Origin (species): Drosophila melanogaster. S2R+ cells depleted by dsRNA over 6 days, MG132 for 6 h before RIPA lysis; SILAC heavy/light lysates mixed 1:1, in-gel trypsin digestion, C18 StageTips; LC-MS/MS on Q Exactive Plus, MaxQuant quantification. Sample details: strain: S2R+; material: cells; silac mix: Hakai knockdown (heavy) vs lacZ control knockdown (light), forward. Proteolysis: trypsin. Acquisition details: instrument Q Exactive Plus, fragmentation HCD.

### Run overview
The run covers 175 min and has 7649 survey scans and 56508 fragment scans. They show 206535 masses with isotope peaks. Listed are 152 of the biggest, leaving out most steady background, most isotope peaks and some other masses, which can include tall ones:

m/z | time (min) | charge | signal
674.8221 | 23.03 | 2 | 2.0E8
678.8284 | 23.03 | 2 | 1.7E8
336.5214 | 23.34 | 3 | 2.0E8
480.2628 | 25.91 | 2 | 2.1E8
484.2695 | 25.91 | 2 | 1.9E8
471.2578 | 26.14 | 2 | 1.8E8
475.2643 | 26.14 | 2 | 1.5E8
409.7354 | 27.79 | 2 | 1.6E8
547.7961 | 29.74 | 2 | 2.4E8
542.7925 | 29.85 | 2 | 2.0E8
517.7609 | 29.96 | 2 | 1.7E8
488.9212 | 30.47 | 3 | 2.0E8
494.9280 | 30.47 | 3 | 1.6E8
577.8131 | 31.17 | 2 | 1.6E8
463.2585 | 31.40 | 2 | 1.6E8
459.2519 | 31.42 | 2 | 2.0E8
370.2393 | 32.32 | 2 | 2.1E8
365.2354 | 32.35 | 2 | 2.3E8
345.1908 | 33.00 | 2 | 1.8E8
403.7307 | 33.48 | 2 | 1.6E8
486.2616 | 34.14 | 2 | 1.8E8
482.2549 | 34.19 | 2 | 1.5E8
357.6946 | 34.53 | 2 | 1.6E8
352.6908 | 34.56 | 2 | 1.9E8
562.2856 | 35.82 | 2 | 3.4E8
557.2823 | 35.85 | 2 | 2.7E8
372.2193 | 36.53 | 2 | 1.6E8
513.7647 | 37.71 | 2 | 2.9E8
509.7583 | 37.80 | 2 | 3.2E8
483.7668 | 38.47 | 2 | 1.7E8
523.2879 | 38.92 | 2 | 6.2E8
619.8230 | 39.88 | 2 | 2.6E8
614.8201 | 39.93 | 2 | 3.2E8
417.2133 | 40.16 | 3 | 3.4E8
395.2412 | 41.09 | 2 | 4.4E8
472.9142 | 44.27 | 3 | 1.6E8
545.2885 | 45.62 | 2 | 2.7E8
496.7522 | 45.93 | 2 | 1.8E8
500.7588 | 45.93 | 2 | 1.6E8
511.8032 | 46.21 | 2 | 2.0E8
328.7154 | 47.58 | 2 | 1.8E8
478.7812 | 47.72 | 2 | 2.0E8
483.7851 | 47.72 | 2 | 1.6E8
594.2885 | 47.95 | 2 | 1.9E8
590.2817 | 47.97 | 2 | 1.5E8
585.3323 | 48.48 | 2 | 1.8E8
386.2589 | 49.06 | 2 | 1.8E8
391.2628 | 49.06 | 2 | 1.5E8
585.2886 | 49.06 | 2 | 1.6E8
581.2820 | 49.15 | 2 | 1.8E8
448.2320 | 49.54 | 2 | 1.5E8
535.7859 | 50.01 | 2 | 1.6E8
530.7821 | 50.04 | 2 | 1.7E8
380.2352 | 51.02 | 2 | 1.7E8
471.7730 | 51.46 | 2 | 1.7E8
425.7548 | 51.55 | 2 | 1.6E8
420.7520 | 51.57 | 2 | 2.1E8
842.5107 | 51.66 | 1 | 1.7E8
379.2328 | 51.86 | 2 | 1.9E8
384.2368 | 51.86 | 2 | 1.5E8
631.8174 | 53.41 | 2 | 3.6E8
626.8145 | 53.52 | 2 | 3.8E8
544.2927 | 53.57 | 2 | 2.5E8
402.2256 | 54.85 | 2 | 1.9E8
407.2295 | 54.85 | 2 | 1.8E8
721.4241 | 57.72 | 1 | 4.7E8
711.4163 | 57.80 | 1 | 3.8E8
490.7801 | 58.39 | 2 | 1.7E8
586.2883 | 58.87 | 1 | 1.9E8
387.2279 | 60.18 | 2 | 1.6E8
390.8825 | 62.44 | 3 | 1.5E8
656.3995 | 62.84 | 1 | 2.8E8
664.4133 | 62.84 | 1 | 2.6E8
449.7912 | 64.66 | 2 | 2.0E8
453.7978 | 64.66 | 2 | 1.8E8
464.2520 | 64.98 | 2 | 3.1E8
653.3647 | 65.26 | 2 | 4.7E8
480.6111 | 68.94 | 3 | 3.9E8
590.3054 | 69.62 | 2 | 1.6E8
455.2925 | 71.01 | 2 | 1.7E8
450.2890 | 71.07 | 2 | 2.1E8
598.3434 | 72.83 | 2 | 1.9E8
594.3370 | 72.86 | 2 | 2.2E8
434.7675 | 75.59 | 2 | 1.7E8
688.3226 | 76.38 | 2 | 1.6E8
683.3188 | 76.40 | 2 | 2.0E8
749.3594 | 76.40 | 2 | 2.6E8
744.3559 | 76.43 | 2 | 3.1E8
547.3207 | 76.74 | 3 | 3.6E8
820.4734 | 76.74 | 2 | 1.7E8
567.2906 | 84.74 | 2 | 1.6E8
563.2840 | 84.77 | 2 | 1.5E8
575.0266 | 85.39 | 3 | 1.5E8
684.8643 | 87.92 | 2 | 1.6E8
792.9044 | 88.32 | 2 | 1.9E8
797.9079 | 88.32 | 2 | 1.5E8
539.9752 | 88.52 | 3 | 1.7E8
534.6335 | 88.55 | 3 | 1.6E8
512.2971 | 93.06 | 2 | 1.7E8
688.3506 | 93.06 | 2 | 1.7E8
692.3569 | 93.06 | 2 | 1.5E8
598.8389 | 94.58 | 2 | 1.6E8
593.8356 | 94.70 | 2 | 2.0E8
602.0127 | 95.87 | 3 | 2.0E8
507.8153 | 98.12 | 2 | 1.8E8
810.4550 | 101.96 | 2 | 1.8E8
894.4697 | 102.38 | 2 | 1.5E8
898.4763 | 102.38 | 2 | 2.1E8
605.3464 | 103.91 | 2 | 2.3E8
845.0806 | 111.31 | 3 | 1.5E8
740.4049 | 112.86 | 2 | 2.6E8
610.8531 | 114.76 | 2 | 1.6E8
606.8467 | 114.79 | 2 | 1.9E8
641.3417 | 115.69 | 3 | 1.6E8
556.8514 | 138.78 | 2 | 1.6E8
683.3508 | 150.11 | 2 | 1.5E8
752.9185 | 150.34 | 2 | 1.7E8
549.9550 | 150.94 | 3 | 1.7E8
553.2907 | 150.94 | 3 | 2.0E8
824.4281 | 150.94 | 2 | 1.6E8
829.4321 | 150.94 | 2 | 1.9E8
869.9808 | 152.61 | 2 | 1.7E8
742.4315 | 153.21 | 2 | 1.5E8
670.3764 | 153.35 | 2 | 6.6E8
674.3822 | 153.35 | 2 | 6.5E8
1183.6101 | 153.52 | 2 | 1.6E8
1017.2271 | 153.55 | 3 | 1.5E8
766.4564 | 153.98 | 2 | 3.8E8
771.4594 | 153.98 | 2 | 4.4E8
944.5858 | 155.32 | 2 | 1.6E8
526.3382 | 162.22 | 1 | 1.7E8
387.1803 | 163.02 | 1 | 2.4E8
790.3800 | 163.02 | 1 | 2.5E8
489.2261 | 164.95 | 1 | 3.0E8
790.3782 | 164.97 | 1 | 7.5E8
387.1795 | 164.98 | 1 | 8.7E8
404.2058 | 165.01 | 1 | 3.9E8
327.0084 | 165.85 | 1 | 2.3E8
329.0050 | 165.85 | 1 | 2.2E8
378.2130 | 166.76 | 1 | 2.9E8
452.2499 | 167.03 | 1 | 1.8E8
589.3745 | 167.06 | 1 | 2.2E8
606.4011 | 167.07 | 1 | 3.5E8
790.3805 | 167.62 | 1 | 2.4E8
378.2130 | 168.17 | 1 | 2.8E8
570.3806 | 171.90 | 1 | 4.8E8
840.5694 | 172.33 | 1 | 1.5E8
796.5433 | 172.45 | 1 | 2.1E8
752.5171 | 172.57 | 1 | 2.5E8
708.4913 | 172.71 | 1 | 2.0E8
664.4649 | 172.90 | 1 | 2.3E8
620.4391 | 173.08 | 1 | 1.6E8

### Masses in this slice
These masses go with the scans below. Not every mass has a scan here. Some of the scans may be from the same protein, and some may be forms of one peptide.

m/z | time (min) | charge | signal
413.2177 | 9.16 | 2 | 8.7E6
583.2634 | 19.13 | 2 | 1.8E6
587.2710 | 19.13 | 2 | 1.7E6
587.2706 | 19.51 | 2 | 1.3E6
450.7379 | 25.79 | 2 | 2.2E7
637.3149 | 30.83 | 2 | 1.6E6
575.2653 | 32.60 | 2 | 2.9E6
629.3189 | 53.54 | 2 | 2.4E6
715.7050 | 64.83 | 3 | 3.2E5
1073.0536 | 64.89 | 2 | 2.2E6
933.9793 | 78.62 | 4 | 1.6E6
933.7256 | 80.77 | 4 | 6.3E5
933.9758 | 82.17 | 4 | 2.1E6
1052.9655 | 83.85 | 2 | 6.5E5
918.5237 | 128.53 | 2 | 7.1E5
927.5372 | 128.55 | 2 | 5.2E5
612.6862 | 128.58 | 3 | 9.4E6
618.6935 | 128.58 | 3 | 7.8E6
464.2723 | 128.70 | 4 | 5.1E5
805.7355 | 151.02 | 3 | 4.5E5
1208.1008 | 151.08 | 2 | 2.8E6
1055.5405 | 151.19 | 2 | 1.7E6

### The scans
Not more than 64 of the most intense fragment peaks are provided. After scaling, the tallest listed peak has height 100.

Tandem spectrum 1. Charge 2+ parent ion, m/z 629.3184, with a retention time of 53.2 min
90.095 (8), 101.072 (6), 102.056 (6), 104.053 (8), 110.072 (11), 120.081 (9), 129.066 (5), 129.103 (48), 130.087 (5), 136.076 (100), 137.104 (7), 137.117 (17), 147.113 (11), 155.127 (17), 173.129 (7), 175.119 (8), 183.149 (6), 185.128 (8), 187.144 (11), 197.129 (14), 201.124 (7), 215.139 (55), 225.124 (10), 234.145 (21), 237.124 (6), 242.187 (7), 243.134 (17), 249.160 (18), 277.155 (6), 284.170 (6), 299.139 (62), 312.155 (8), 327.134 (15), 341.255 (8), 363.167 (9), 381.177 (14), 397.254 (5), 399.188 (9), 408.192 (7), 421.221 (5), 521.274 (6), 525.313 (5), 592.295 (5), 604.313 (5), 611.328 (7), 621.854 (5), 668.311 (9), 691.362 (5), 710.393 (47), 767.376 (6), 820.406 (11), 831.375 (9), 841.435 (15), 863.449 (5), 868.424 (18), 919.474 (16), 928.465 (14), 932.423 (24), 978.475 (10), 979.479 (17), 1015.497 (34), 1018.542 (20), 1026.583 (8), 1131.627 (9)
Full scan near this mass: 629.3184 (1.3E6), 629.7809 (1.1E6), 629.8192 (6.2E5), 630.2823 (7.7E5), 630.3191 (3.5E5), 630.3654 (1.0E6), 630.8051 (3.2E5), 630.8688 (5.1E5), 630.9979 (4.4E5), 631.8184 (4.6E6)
Sequence: ELSSMGQQLEK(+8)
Estimated confidence: confident
Peaks accounted for: 101.072 = immonium Q, 102.056 = a1, 104.053 = immonium M, 137.117 = y1-H2O, 155.127 = y1, 215.139 = a2, 225.124 = b2-H2O, 243.134 = b2, 284.170 = y2, 312.155 = b3-H2O, 397.254 = y3, 399.188 = b4-H2O, 421.221 = y7^2, 525.313 = y4, 710.393 = y6, 841.435 = y7, 928.465 = y8, 1015.497 = y9

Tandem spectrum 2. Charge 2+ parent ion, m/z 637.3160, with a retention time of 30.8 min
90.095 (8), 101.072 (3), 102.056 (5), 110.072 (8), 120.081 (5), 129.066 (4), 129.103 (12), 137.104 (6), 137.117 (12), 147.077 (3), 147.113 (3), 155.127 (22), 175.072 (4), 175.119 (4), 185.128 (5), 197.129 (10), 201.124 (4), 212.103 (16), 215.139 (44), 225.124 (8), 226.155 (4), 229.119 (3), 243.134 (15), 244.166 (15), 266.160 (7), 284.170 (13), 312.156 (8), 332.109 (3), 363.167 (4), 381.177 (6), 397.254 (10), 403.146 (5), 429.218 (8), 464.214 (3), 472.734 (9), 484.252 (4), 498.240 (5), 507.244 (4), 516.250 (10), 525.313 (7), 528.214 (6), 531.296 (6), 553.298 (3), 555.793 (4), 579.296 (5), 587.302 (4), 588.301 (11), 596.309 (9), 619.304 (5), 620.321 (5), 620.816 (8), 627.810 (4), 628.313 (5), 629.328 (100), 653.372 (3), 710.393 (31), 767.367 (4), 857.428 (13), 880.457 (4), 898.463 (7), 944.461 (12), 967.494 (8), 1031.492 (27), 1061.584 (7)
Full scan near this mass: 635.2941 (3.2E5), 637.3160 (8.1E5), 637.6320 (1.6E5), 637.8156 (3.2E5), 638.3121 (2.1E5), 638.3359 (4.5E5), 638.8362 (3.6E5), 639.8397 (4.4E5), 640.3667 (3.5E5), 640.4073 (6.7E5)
Compared with scan 1, this peptide measures about 16.00 Da heavier. Shared peaks include that scan's b2, y1, y2, y3, y4 and y6. Moved by the same mass, divided by the ion's charge: that scan's y7 to 857.428, y7^2 to 429.218, y8 to 944.461, y9 to 1031.492.
Sequence: ELSSM(ox)GQQLEK(+8)
Estimated confidence: confident
Peaks accounted for: 101.072 = immonium Q, 102.056 = a1, 137.117 = y1-H2O, 147.077 = int SS-CO, 155.127 = y1, 175.072 = int SS, 201.124 = int LS, 215.139 = a2, 225.124 = b2-H2O, 243.134 = b2, 266.160 = y2-H2O, 284.170 = y2, 312.156 = b3-H2O, 397.254 = y3, 429.218 = y7^2, 472.734 = y8^2, 484.252 = y9-CH4SO^2, 507.244 = y9-H2O^2, 516.250 = y9^2, 525.313 = y4, 628.313 = precursor-H2O^2, 653.372 = y5, 710.393 = y6, 857.428 = y7, 880.457 = y8-CH4SO, 944.461 = y8, 967.494 = y9-CH4SO, 1031.492 = y9

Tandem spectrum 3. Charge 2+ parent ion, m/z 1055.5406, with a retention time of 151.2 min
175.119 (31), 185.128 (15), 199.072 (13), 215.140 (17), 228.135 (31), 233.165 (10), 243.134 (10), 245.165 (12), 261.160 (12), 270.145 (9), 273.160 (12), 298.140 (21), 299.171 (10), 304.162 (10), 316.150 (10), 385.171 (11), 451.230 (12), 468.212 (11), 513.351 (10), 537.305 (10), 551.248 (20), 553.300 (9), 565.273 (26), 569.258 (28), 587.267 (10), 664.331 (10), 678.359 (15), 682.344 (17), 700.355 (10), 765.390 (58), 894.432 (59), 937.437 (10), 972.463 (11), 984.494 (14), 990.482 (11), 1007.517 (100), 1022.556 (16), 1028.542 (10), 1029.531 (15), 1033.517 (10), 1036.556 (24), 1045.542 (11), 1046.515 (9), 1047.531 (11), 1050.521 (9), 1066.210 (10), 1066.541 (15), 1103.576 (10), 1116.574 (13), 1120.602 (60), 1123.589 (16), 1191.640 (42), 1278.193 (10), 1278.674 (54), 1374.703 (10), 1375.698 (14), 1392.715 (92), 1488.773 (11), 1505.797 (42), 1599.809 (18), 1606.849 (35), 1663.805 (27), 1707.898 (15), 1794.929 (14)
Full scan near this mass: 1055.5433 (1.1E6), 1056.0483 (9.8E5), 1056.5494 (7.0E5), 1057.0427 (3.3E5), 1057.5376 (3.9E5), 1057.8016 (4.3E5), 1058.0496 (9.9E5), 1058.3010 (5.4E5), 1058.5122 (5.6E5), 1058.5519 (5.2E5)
Sequence: ESVSTTLNSAILESLNFER
Estimated confidence: confident
Peaks accounted for: 175.119 = y1, 185.128 = int AI, 199.072 = b2-H2O, 215.140 = int TL, 228.135 = int LN, 243.134 = int LE, 298.140 = b3-H2O, 304.162 = y2, 316.150 = b3, 385.171 = b4-H2O, 451.230 = y3, 565.273 = y4, 587.267 = b6-H2O, 678.359 = y5, 700.355 = b7-H2O, 765.390 = y6, 894.432 = y7, 972.463 = b10-H2O, 990.482 = b10, 1007.517 = y8, 1120.602 = y9, 1191.640 = y10, 1278.674 = y11, 1374.703 = y12-H2O, 1375.698 = y12-NH3, 1392.715 = y12, 1488.773 = y13-NH3, 1505.797 = y13, 1606.849 = y14, 1707.898 = y15, 1794.929 = y16

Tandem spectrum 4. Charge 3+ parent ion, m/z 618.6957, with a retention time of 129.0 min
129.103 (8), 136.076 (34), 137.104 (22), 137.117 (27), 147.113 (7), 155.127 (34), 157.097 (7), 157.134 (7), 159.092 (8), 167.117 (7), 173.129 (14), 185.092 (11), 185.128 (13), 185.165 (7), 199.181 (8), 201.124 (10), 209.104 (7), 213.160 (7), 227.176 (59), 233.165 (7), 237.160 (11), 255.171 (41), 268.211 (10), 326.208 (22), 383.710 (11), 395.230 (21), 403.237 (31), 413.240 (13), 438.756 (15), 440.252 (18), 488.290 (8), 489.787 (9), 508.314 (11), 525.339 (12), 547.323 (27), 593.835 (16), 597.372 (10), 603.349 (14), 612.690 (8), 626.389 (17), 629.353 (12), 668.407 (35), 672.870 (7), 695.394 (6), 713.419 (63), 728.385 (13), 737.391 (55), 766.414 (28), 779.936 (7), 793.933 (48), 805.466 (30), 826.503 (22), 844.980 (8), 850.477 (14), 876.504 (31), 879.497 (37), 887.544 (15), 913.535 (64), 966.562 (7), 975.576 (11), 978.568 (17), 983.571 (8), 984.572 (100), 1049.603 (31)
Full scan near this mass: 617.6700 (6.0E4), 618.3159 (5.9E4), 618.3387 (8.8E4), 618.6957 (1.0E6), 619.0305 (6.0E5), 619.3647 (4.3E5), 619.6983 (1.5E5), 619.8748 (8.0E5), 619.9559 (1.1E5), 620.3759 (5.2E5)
Sequence: R(+10)PPLEYLVAHASELIK(+8)
Estimated confidence: confident
Peaks accounted for: 136.076 = immonium Y, 137.117 = y1-H2O, 155.127 = y1, 185.165 = int LV-CO, 199.181 = int LI-CO, 209.104 = int AH, 213.160 = int LV, 227.176 = int LI, 268.211 = y2, 383.710 = b6^2, 403.237 = y7^2, 438.756 = y8^2, 440.252 = b7^2, 488.290 = y9^2, 489.787 = b8^2, 593.835 = b10^2, 597.372 = y5, 603.349 = b5, 612.690 = precursor-H2O^3, 629.353 = b11^2, 668.407 = y6, 672.870 = b12^2, 728.385 = b13-H2O^2, 737.391 = b13^2, 766.414 = b6, 793.933 = b14^2, 805.466 = y7, 850.477 = b15^2, 876.504 = y8, 879.497 = b7, 975.576 = y9, 978.568 = b8, 1049.603 = b9

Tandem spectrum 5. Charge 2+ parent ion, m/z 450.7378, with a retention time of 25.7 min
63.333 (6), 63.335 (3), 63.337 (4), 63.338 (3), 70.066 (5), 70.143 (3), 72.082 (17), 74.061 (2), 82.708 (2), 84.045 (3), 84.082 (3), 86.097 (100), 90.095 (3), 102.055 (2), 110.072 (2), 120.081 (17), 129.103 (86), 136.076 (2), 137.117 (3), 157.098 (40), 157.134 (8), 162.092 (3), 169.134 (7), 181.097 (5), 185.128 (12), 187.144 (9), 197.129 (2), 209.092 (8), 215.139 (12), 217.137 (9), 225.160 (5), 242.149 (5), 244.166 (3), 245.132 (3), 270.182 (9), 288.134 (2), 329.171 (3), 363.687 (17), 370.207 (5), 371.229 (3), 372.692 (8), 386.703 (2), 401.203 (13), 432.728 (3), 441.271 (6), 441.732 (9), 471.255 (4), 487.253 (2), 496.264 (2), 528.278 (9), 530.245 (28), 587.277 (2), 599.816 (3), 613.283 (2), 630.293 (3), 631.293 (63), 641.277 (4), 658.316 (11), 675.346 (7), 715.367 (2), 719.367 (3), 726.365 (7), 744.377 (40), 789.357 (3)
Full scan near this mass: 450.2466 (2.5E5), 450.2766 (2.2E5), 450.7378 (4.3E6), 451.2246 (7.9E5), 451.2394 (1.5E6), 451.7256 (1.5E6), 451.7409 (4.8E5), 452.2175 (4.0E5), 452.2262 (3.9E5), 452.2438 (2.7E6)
Sequence: no peptide assigned

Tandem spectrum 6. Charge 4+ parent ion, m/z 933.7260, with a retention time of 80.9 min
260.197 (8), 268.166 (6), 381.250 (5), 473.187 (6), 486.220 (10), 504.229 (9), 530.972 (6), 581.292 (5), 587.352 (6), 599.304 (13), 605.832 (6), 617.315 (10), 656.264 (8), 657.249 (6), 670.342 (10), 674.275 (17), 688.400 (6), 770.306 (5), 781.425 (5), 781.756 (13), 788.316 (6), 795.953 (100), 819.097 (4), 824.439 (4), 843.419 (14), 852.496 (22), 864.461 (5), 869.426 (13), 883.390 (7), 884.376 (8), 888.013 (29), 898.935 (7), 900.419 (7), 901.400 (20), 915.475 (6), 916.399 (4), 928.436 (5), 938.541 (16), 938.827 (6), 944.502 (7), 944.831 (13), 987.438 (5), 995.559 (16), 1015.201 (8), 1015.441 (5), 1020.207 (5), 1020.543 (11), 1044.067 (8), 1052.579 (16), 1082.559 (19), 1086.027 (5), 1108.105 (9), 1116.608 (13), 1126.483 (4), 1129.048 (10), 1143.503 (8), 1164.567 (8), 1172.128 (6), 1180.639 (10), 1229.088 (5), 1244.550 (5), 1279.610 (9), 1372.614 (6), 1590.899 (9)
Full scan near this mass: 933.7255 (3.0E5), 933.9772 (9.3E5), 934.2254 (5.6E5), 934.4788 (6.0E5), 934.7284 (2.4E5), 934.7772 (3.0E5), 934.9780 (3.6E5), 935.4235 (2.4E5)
Sequence: SGSGN(deam)GNVNINQTQQQNNTAIPAVIKPQGGDRPDIK
Estimated confidence: leaning
Other possibilities: SGSGNGN(deam)VNINQTQQQNNTAIPAVIKPQGGDRPDIK (doubtful)
Fragments explained for the first candidate: 260.197 = y2, 268.166 = int PAV, 381.250 = int IPAV, 530.972 = y15^3, 605.832 = y11^2, 656.264 = b8-H2O, 657.249 = b8-NH3, 674.275 = b8, 770.306 = b9-H2O, 788.316 = b9, 795.953 = y15^2, 852.496 = y16^2, 883.390 = b10-H2O, 884.376 = b10-NH3, 888.013 = y17^2, 901.400 = b10, 938.541 = y18^2, 944.502 = y26^3, 944.831 = y26^3 isotope, 995.559 = y19^2, 1015.441 = b11, 1020.207 = y28^3, 1020.543 = y28^3 isotope, 1044.067 = y20-NH3^2, 1052.579 = y20^2, 1082.559 = y10, 1108.105 = y21-NH3^2, 1116.608 = y21^2, 1126.483 = b12-NH3, 1143.503 = b12, 1172.128 = y22-NH3^2, 1180.639 = y22^2, 1244.550 = b13, 1372.614 = b14, 1590.899 = y15

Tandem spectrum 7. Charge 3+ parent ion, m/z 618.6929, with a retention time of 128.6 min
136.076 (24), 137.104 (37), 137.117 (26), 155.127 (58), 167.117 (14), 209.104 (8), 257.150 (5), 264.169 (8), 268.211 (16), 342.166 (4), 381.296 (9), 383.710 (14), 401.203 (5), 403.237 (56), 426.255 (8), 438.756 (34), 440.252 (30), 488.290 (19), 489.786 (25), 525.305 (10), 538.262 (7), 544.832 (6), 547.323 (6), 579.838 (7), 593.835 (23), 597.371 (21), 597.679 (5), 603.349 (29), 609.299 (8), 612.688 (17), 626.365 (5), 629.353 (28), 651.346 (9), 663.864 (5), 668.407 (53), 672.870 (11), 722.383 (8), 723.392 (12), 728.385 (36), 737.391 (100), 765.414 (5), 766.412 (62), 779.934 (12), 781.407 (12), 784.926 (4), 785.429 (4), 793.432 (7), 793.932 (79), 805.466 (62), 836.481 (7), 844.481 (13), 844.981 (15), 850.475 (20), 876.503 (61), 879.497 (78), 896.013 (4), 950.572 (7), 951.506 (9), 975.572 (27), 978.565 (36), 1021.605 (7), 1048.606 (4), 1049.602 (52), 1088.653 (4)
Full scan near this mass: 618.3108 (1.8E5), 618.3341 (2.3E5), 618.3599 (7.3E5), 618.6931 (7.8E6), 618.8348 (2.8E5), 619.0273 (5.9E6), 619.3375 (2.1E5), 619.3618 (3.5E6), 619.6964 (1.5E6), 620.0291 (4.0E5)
The same precursor as scan 4 and at about the same time. Shared peaks include that scan's y5, y6, y7, y7^2, y8, y8^2, y9 and y9^2.
Sequence: R(+10)PPLEYLVAHASELIK(+8)
Estimated confidence: confident
Peaks accounted for: 136.076 = immonium Y, 137.117 = y1-H2O, 155.127 = y1, 209.104 = int AH, 264.169 = b2, 268.211 = y2, 381.296 = y3, 383.710 = b6^2, 401.203 = int ASEL, 403.237 = y7^2, 438.756 = y8^2, 440.252 = b7^2, 488.290 = y9^2, 489.786 = b8^2, 525.305 = b9^2, 544.832 = y10^2, 593.835 = b10^2, 597.371 = y5, 603.349 = b5, 612.688 = precursor-H2O^3, 626.365 = y11^2, 629.353 = b11^2, 663.864 = b12-H2O^2, 668.407 = y6, 672.870 = b12^2, 728.385 = b13-H2O^2, 737.391 = b13^2, 766.412 = b6, 784.926 = b14-H2O^2, 785.429 = b14-H2O^2 isotope, 793.932 = b14^2, 805.466 = y7, 844.481 = y15^2, 844.981 = y15^2 isotope, 850.475 = b15^2, 876.503 = y8, 879.497 = b7, 950.572 = a8, 975.572 = y9, 978.565 = b8, 1021.605 = a9, 1049.602 = b9, 1088.653 = y10

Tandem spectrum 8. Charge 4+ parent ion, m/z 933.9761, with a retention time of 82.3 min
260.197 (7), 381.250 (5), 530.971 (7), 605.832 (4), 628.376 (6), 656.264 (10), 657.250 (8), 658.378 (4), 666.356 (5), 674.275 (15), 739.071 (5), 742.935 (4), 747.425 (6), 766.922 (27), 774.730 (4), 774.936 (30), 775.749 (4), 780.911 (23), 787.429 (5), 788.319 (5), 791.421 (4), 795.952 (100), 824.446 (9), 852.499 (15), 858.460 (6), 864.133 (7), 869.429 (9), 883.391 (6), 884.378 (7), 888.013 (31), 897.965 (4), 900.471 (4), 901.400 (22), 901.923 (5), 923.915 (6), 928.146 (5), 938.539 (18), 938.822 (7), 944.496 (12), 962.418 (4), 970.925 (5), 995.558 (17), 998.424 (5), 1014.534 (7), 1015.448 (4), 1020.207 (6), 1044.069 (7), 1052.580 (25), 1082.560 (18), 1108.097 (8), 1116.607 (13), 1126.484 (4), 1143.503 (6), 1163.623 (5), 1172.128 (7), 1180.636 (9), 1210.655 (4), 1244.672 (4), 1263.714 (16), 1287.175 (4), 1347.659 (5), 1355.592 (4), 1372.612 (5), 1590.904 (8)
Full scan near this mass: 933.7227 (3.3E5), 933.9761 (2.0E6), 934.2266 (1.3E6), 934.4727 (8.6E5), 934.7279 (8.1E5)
Sequence: SGSGN(deam)GNVNINQTQQQNNTAIPAVIKPQGGDRPDIK isolated at M+1
Estimated confidence: leaning
Other possibilities: SGSGNGN(deam)VNINQTQQQNNTAIPAVIKPQGGDRPDIK isolated at M+1 (doubtful)
Fragments explained for the first candidate: 260.197 = y2, 381.250 = int IPAV, 530.971 = y15^3, 605.832 = y11^2, 628.376 = y5, 656.264 = b8-H2O, 657.250 = b8-NH3, 674.275 = b8, 747.425 = y14^2, 787.429 = y22^3, 788.319 = b9, 795.952 = y15^2, 852.499 = y16^2, 883.391 = b10-H2O, 884.378 = b10-NH3, 888.013 = y17^2, 901.400 = b10, 938.539 = y18^2, 944.496 = y26^3, 995.558 = y19^2, 998.424 = b11-NH3, 1015.448 = b11, 1020.207 = y28^3, 1044.069 = y20-NH3^2, 1052.580 = y20^2, 1082.560 = y10, 1108.097 = y21-NH3^2, 1116.607 = y21^2, 1126.484 = b12-NH3, 1143.503 = b12, 1172.128 = y22-NH3^2, 1180.636 = y22^2, 1210.655 = y11, 1244.672 = y23^2, 1355.592 = b14-NH3, 1372.612 = b14, 1590.904 = y15

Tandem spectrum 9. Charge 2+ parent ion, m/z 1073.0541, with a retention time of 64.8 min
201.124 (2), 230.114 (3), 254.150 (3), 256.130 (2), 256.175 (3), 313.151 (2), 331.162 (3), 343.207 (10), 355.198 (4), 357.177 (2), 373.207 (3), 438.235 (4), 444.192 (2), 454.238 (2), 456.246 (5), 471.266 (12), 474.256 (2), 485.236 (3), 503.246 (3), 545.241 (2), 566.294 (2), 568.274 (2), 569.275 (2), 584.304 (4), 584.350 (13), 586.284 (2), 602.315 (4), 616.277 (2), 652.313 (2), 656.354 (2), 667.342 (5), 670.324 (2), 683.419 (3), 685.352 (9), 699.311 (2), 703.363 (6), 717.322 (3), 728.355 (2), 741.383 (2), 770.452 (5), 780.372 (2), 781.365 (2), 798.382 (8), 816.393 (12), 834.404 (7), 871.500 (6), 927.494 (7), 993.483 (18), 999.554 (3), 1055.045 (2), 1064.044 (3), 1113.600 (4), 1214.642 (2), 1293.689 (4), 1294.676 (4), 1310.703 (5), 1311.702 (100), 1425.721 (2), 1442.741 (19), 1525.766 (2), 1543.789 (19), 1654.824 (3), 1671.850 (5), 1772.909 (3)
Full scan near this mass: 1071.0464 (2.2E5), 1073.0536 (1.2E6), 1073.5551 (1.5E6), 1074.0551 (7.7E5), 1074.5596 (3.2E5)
Sequence: VTATTQTMPTNQTSVIQSTK(+8)
Estimated confidence: confident
Peaks accounted for: 201.124 = b2, 230.114 = int TQ, 254.150 = b3-H2O, 256.175 = y2, 313.151 = int PTN, 331.162 = int TTQ, 343.207 = y3, 355.198 = b4-H2O, 373.207 = b4, 444.192 = int MPTN, 454.238 = y4-NH3, 456.246 = b5-H2O, 471.266 = y4, 474.256 = b5, 584.304 = b6-H2O, 584.350 = y5, 602.315 = b6, 656.354 = y12^2, 683.419 = y6, 685.352 = b7-H2O, 703.363 = b7, 770.452 = y7, 816.393 = b8-H2O, 834.404 = b8, 871.500 = y8, 999.554 = y9, 1064.044 = precursor-H2O^2, 1113.600 = y10, 1214.642 = y11, 1293.689 = y12-H2O, 1294.676 = y12-NH3, 1311.702 = y12, 1425.721 = y13-NH3, 1442.741 = y13, 1525.766 = y14-H2O, 1543.789 = y14, 1654.824 = y15-NH3, 1671.850 = y15, 1772.909 = y16

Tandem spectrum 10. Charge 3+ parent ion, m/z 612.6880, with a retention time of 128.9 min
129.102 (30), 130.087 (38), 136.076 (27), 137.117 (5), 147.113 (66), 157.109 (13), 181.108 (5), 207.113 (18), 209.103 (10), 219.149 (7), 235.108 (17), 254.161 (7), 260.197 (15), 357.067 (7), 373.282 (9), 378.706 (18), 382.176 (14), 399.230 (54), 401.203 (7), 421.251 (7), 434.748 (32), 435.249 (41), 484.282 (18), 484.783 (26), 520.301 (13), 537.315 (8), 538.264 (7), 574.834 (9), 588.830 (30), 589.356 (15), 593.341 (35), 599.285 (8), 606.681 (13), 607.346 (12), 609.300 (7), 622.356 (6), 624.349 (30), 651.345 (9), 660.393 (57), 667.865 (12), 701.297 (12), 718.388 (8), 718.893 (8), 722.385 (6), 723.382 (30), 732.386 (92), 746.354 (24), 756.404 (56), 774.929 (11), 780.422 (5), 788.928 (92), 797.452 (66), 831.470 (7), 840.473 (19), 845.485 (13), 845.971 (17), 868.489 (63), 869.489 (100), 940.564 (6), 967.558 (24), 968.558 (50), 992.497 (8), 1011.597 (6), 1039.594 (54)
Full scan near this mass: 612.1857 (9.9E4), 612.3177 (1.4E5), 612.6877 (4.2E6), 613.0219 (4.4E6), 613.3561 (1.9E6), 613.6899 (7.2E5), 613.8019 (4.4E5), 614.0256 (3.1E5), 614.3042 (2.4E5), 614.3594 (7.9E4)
Sequence: RPPLEYLVAHASELIK
Estimated confidence: confident
Peaks accounted for: 129.102 = y1-H2O, 130.087 = y1-NH3, 136.076 = immonium Y, 147.113 = y1, 181.108 = int AH-CO, 209.103 = int AH, 254.161 = b2, 260.197 = y2, 373.282 = y3, 378.706 = b6^2, 399.230 = y7^2, 401.203 = int ASEL, 434.748 = y8^2, 435.249 = b7^2, 484.282 = y9^2, 484.783 = b8^2, 520.301 = b9^2, 588.830 = b10^2, 589.356 = y5, 593.341 = b5, 606.681 = precursor-H2O^3, 622.356 = y11^2, 624.349 = b11^2, 660.393 = y6, 667.865 = b12^2, 723.382 = b13-H2O^2, 732.386 = b13^2, 756.404 = b6, 780.422 = y7-NH3, 788.928 = b14^2, 797.452 = y7, 831.470 = y15-H2O^2, 840.473 = y15^2, 868.489 = y8, 869.489 = b7, 940.564 = a8, 967.558 = y9, 968.558 = b8, 1011.597 = a9, 1039.594 = b9

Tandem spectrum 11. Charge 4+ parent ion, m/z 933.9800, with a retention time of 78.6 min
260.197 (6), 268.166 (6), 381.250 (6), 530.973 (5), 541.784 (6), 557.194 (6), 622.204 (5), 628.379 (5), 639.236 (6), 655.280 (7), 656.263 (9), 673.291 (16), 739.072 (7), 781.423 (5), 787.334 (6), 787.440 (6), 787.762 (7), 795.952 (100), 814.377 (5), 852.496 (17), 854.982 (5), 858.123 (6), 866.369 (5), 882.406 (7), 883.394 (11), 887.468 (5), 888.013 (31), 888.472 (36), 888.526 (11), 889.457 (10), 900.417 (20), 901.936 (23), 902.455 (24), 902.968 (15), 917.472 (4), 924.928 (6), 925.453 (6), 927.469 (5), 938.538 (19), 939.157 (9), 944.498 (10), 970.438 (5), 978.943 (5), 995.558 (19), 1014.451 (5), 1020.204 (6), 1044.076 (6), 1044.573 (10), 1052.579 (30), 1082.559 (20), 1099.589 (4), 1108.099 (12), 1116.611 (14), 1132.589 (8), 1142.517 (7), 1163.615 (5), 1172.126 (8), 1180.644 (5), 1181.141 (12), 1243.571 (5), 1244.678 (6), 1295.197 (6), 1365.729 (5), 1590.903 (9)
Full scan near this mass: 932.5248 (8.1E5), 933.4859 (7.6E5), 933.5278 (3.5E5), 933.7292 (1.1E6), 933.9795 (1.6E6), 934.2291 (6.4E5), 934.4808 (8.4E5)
Sequence: SGSGNGNVNINQTQQQNNTAIPAVIKPQGGDRPDIK isolated at M+2
Estimated confidence: fairly confident
Peaks accounted for: 260.197 = y2, 268.166 = int PAV, 381.250 = int IPAV, 530.973 = y15^3, 541.784 = y10^2, 557.194 = b7-NH3, 628.379 = y5, 655.280 = b8-H2O, 656.263 = b8-NH3, 673.291 = b8, 787.334 = b9, 795.952 = y15^2, 852.496 = y16^2, 882.406 = b10-H2O, 883.394 = b10-NH3, 888.013 = y17^2, 900.417 = b10, 938.538 = y18^2, 944.498 = y26^3, 995.558 = y19^2, 1014.451 = b11, 1020.204 = y28^3, 1044.076 = y20-NH3^2, 1044.573 = y20-NH3^2 isotope, 1052.579 = y20^2, 1082.559 = y10, 1108.099 = y21-NH3^2, 1116.611 = y21^2, 1142.517 = b12, 1172.126 = y22-NH3^2, 1180.644 = y22^2, 1181.141 = y22^2 isotope, 1243.571 = b13, 1244.678 = y23^2, 1295.197 = y24^2, 1590.903 = y15

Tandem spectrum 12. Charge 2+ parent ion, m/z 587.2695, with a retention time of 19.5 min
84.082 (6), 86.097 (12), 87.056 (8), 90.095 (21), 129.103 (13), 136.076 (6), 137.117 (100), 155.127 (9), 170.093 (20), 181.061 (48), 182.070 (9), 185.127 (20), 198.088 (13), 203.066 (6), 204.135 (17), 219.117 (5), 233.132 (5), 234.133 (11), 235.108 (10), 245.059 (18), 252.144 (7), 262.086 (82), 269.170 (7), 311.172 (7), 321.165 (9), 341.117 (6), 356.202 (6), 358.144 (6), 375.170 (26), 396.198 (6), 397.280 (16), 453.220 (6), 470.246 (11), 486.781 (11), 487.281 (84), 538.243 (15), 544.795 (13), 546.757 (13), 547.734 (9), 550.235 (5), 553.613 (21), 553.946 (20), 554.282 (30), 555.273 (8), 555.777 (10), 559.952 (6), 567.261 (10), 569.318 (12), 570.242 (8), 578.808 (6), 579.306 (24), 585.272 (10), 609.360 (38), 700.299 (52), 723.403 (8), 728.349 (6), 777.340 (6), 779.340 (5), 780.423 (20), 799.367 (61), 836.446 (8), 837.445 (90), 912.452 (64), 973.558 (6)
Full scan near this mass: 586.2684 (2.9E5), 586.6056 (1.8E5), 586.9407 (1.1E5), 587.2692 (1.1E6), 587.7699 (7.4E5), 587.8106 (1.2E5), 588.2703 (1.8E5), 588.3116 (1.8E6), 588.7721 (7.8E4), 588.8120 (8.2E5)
Sequence: NM(ox)LVDDNSNK(+8)
Estimated confidence: confident
Peaks accounted for: 86.097 = immonium L/I, 87.056 = a1, 137.117 = y1-H2O, 155.127 = y1, 198.088 = b2-CH4SO, 245.059 = b2-NH3, 252.144 = y2-NH3, 262.086 = b2, 269.170 = y2, 311.172 = b3-CH4SO, 356.202 = y3, 358.144 = b3-NH3, 375.170 = b3, 453.220 = y4-NH3, 470.246 = y4, 555.273 = precursor-CH4SO^2, 555.777 = precursor-CH4SO^2 isotope, 567.261 = y5-H2O, 585.272 = y5, 700.299 = y6, 799.367 = y7, 912.452 = y8

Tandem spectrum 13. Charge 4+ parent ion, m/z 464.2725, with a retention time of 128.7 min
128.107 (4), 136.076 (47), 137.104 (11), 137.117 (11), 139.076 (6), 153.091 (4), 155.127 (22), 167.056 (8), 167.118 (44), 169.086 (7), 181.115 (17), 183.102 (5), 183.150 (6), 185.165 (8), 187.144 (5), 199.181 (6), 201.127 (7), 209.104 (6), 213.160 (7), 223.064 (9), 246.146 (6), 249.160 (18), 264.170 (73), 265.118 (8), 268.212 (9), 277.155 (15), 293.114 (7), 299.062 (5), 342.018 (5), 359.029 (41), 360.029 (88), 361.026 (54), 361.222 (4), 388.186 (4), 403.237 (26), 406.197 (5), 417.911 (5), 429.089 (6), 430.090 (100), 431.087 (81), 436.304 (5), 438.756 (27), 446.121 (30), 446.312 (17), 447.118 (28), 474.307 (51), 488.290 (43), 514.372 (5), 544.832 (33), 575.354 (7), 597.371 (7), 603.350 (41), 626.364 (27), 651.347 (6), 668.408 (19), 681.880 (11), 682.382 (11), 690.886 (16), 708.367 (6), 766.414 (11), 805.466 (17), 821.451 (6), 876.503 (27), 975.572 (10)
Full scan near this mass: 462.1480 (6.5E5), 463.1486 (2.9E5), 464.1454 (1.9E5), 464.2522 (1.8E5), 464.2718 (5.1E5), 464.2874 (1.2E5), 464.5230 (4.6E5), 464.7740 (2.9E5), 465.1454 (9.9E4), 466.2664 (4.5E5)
Same neutral mass as scan 7, at another charge and at about the same time. Recurring here: scan 7's y7, y7^2, y8, y8^2, y9, y9^2, y10^2 and y11^2.
Sequence: R(+10)PPLEYLVAHASELIK(+8)
Estimated confidence: confident
Peaks accounted for: 136.076 = immonium Y, 137.117 = y1-H2O, 155.127 = y1, 181.115 = b3^2, 185.165 = int LV-CO, 209.104 = int AH, 213.160 = int LV, 249.160 = int YL-CO, 264.170 = b2, 265.118 = int EY-CO, 268.212 = y2, 277.155 = int YL, 293.114 = int EY, 361.222 = b3, 388.186 = int LEY-H2O, 403.237 = y7^2, 406.197 = int LEY, 417.911 = y11^3, 438.756 = y8^2, 446.312 = a4, 474.307 = b4, 488.290 = y9^2, 544.832 = y10^2, 575.354 = a5, 597.371 = y5, 603.350 = b5, 626.364 = y11^2, 668.408 = y6, 681.880 = y12-H2O^2, 682.382 = y12-H2O^2 isotope, 690.886 = y12^2, 766.414 = b6, 805.466 = y7, 876.503 = y8, 975.572 = y9

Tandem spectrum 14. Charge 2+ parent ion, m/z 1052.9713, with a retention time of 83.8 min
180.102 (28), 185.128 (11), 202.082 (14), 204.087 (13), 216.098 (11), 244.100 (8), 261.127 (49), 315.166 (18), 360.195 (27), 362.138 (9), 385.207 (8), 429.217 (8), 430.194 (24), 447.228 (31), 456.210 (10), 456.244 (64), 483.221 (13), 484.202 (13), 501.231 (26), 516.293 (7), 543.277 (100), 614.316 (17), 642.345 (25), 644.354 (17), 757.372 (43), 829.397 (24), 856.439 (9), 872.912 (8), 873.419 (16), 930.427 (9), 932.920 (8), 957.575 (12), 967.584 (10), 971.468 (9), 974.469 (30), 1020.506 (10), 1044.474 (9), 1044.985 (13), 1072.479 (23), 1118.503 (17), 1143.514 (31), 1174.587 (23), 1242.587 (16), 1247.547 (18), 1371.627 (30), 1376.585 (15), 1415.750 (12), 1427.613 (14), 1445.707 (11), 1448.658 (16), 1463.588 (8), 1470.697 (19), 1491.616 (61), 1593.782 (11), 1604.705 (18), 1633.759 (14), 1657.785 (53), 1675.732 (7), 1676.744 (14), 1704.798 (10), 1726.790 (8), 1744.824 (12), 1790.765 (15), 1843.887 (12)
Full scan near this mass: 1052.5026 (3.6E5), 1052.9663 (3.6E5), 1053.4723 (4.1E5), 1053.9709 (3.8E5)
Sequence: NSLDAIDEEM(ox)DVDVSPSSR(+10)
Estimated confidence: confident
Peaks accounted for: 185.128 = y1, 202.082 = b2, 315.166 = b3, 362.138 = int M(ox)DV, 430.194 = b4, 456.244 = y4, 483.221 = b5-H2O, 484.202 = b5-NH3, 501.231 = b5, 543.277 = y5, 614.316 = b6, 642.345 = y6, 757.372 = y7, 856.439 = y8, 971.468 = y9, 1118.503 = y10, 1247.547 = y11, 1376.585 = y12, 1427.613 = y13-CH4SO, 1463.588 = b13, 1491.616 = y13, 1604.705 = y14, 1675.732 = y15, 1676.744 = y15 isotope, 1790.765 = y16

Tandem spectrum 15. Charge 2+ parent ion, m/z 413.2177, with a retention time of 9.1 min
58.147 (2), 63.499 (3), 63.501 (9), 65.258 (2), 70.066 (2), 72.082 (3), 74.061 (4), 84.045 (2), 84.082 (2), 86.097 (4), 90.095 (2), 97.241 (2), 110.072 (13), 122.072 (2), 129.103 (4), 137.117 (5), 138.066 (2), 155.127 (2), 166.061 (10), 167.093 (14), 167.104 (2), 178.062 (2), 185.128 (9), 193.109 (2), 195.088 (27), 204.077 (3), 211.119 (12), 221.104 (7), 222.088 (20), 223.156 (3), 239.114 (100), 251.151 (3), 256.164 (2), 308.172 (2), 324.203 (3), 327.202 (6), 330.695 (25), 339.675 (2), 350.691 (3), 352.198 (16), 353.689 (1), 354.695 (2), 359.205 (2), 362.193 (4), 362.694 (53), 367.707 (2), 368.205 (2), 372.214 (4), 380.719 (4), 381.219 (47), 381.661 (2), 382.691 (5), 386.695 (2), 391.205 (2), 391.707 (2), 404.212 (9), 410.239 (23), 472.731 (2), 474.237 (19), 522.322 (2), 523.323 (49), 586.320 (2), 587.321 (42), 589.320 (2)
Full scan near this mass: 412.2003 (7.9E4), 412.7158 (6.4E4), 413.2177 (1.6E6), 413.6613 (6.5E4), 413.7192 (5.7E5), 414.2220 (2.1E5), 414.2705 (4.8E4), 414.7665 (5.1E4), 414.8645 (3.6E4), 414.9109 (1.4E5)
Sequence: not identified

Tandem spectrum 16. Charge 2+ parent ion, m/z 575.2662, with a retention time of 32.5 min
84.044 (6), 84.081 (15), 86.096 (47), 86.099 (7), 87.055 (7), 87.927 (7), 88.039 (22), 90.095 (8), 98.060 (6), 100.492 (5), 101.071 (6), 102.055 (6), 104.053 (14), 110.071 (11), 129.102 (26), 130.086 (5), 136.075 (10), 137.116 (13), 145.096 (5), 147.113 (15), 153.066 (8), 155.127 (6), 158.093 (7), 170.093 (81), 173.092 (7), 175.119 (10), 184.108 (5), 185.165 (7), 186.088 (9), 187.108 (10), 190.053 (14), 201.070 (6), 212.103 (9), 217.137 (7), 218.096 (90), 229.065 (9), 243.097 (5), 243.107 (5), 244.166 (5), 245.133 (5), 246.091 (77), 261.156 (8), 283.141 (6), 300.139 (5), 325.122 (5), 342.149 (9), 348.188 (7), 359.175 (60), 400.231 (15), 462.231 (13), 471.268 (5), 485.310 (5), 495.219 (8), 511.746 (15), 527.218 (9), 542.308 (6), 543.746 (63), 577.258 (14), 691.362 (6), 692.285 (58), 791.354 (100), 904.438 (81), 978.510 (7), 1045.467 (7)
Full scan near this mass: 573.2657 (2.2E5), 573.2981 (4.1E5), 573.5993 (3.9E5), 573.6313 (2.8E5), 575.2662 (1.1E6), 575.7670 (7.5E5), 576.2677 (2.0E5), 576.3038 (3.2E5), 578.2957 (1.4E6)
Sequence: NMLVDDNSNK
Estimated confidence: confident
Peaks accounted for: 84.081 = immonium K-NH3, 86.096 = immonium L/I, 87.055 = a1, 88.039 = immonium D, 104.053 = immonium M, 129.102 = y1-H2O, 130.086 = y1-NH3, 147.113 = y1, 217.137 = int ML-CO, 218.096 = a2, 229.065 = b2-NH3, 245.133 = int ML, 246.091 = b2, 261.156 = y2, 342.149 = b3-NH3, 348.188 = y3, 359.175 = b3, 462.231 = y4, 577.258 = y5, 692.285 = y6, 791.354 = y7, 904.438 = y8

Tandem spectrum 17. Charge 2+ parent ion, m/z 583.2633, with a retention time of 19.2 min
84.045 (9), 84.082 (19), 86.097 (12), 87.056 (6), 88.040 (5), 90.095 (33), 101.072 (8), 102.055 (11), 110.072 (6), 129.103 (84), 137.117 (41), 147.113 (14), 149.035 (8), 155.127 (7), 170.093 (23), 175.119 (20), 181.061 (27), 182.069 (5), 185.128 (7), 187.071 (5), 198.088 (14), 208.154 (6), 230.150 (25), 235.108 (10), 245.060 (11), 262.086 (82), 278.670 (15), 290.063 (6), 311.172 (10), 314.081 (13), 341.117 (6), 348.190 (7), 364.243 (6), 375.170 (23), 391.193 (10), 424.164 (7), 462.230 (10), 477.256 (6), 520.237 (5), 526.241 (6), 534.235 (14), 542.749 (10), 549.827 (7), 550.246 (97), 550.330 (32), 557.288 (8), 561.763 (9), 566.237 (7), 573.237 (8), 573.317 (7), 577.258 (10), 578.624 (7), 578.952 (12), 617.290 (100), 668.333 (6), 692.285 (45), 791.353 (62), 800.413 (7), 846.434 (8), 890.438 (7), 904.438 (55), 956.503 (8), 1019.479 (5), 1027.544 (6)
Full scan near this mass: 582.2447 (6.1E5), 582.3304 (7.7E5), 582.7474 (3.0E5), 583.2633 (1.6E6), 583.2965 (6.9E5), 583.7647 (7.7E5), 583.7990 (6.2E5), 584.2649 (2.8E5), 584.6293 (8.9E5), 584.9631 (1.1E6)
Against scan 12, this peptide measures about 8.01 Da lighter. Shared peaks include scan 12's b2 and b3. Shifted by that mass: scan 12's y1 to 147.113, y3 to 348.190, y4 to 462.230, y5 to 577.258, y6 to 692.285.
Sequence: NM(ox)LVDDNSNK
Estimated confidence: confident
Peaks accounted for: 84.082 = immonium K-NH3, 86.097 = immonium L/I, 87.056 = a1, 88.040 = immonium D, 129.103 = y1-H2O, 147.113 = y1, 198.088 = b2-CH4SO, 245.060 = b2-NH3, 262.086 = b2, 311.172 = b3-CH4SO, 348.190 = y3, 375.170 = b3, 462.230 = y4, 526.241 = y9^2, 577.258 = y5, 692.285 = y6, 791.353 = y7, 904.438 = y8

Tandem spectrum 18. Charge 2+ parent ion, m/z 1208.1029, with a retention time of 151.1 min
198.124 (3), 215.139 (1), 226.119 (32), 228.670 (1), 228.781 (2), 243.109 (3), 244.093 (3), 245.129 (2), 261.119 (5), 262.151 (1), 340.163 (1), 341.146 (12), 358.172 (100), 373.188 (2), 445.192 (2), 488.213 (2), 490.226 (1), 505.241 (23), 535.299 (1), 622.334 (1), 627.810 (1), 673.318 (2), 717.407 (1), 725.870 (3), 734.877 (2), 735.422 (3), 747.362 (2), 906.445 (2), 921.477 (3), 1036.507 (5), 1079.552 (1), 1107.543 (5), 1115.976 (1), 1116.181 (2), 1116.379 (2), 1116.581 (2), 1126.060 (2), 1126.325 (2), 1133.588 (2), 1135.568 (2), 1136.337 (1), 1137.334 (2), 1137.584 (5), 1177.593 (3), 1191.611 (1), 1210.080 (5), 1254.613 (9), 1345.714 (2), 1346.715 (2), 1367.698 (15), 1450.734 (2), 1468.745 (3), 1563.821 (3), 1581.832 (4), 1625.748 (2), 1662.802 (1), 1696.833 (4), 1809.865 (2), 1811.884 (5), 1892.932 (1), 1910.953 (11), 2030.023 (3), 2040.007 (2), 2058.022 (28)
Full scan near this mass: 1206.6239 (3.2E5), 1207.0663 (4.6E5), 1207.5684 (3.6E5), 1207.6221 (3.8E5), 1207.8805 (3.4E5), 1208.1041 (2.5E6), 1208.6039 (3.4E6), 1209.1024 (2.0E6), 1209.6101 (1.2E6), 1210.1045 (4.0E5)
Sequence: VIGQHSLGEDAFITIDDVFPQN
Estimated confidence: confident
Peaks accounted for: 198.124 = int PQ-CO, 215.139 = int IT, 226.119 = int PQ, 243.109 = y2-H2O, 244.093 = y2-NH3, 245.129 = int FP, 261.119 = y2, 340.163 = y3-H2O, 341.146 = y3-NH3, 358.172 = y3, 373.188 = int FPQ, 445.192 = int TIDD, 488.213 = y4-NH3, 505.241 = y4, 535.299 = b5, 622.334 = b6, 627.810 = b12^2, 717.407 = b7-H2O, 725.870 = b14-H2O^2, 734.877 = b14^2, 735.422 = b7, 906.445 = b17^2, 921.477 = b9, 1036.507 = b10, 1079.552 = a11, 1107.543 = b11, 1254.613 = b12, 1367.698 = b13, 1450.734 = b14-H2O, 1468.745 = b14, 1563.821 = b15-H2O, 1581.832 = b15, 1811.884 = b17, 1892.932 = b18-H2O, 1910.953 = b18, 2030.023 = a19, 2040.007 = b19-H2O, 2058.022 = b19

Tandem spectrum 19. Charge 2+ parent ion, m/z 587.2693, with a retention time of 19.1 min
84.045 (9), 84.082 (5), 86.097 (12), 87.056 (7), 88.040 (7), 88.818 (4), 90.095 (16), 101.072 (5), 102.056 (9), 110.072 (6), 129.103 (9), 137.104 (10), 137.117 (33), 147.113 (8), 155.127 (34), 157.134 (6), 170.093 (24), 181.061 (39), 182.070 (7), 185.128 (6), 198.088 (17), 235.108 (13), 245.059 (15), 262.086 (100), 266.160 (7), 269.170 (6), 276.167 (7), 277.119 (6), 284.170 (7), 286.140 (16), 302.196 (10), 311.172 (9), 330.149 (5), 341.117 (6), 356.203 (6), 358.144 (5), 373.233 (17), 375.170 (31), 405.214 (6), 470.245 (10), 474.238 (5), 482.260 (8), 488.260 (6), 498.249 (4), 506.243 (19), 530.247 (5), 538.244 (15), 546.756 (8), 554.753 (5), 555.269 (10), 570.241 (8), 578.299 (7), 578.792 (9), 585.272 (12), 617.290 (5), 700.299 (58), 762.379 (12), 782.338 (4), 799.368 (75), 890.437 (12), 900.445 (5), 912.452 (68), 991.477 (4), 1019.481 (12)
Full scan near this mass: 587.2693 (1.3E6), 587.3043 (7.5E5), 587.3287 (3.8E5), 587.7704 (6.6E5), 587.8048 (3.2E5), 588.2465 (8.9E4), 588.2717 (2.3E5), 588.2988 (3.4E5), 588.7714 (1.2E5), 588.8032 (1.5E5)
Same precursor as scan 12 and at about the same time. Shared peaks include that scan's y1, y2, y3, y4, y5, y6, y7 and y8.
Sequence: NM(ox)LVDDNSNK(+8)
Estimated confidence: confident
Peaks accounted for: 86.097 = immonium L/I, 87.056 = a1, 88.040 = immonium D, 137.117 = y1-H2O, 155.127 = y1, 198.088 = b2-CH4SO, 245.059 = b2-NH3, 262.086 = b2, 269.170 = y2, 311.172 = b3-CH4SO, 356.203 = y3, 358.144 = b3-NH3, 375.170 = b3, 470.245 = y4, 474.238 = b4, 498.249 = y9-CH4SO^2, 530.247 = y9^2, 555.269 = precursor-CH4SO^2, 585.272 = y5, 700.299 = y6, 782.338 = y7-NH3, 799.368 = y7, 912.452 = y8

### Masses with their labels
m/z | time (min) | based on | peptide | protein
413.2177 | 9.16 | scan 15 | no label | -
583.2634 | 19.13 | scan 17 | NM(ox)LVDDNSNK | RanBPM
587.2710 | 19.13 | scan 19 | NM(ox)LVDDNSNK(+8) | RanBPM
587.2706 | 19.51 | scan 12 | NM(ox)LVDDNSNK(+8) | RanBPM
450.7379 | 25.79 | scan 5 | no label | -
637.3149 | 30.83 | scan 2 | ELSSM(ox)GQQLEK(+8) | RanBPM
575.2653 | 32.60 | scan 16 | NMLVDDNSNK | RanBPM
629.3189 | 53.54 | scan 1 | ELSSMGQQLEK(+8) | RanBPM
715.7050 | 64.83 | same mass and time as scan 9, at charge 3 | VTATTQTMPTNQTSVIQSTK(+8) | RanBPM
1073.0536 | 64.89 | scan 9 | VTATTQTMPTNQTSVIQSTK(+8) | RanBPM
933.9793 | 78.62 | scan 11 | SGSGNGNVNINQTQQQNNTAIPAVIKPQGGDRPDIK isolated at M+2 | RanBPM
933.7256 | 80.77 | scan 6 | SGSGN(deam)GNVNINQTQQQNNTAIPAVIKPQGGDRPDIK (uncertain) | RanBPM, if the peptide is right
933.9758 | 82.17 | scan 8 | SGSGN(deam)GNVNINQTQQQNNTAIPAVIKPQGGDRPDIK isolated at M+1 (uncertain) | RanBPM
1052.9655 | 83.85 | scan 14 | NSLDAIDEEM(ox)DVDVSPSSR(+10) | RanBPM
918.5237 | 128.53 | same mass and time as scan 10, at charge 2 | RPPLEYLVAHASELIK | RanBPM
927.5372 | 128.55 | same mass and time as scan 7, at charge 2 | R(+10)PPLEYLVAHASELIK(+8) | RanBPM
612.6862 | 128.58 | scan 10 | RPPLEYLVAHASELIK | RanBPM
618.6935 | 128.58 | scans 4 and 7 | R(+10)PPLEYLVAHASELIK(+8) | RanBPM
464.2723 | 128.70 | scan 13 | R(+10)PPLEYLVAHASELIK(+8) | RanBPM
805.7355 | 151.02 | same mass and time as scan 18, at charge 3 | VIGQHSLGEDAFITIDDVFPQN | RanBPM
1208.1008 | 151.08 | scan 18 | VIGQHSLGEDAFITIDDVFPQN | RanBPM
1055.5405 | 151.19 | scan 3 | ESVSTTLNSAILESLNFER | RanBPM

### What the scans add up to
- Scans 1, 2, 3, 4, 7, 8, 9, 10, 11, 12, 13, 14, 16, 17, 18 and 19: 8 peptides of Ran-binding proteins 9/10 homolog (RanBPM, Q4Z8K6). These scans cover residues 717-736, 743-788, 824-842, 857-867 and 906-962 of its 962 residues. Scan 6 may belong here too.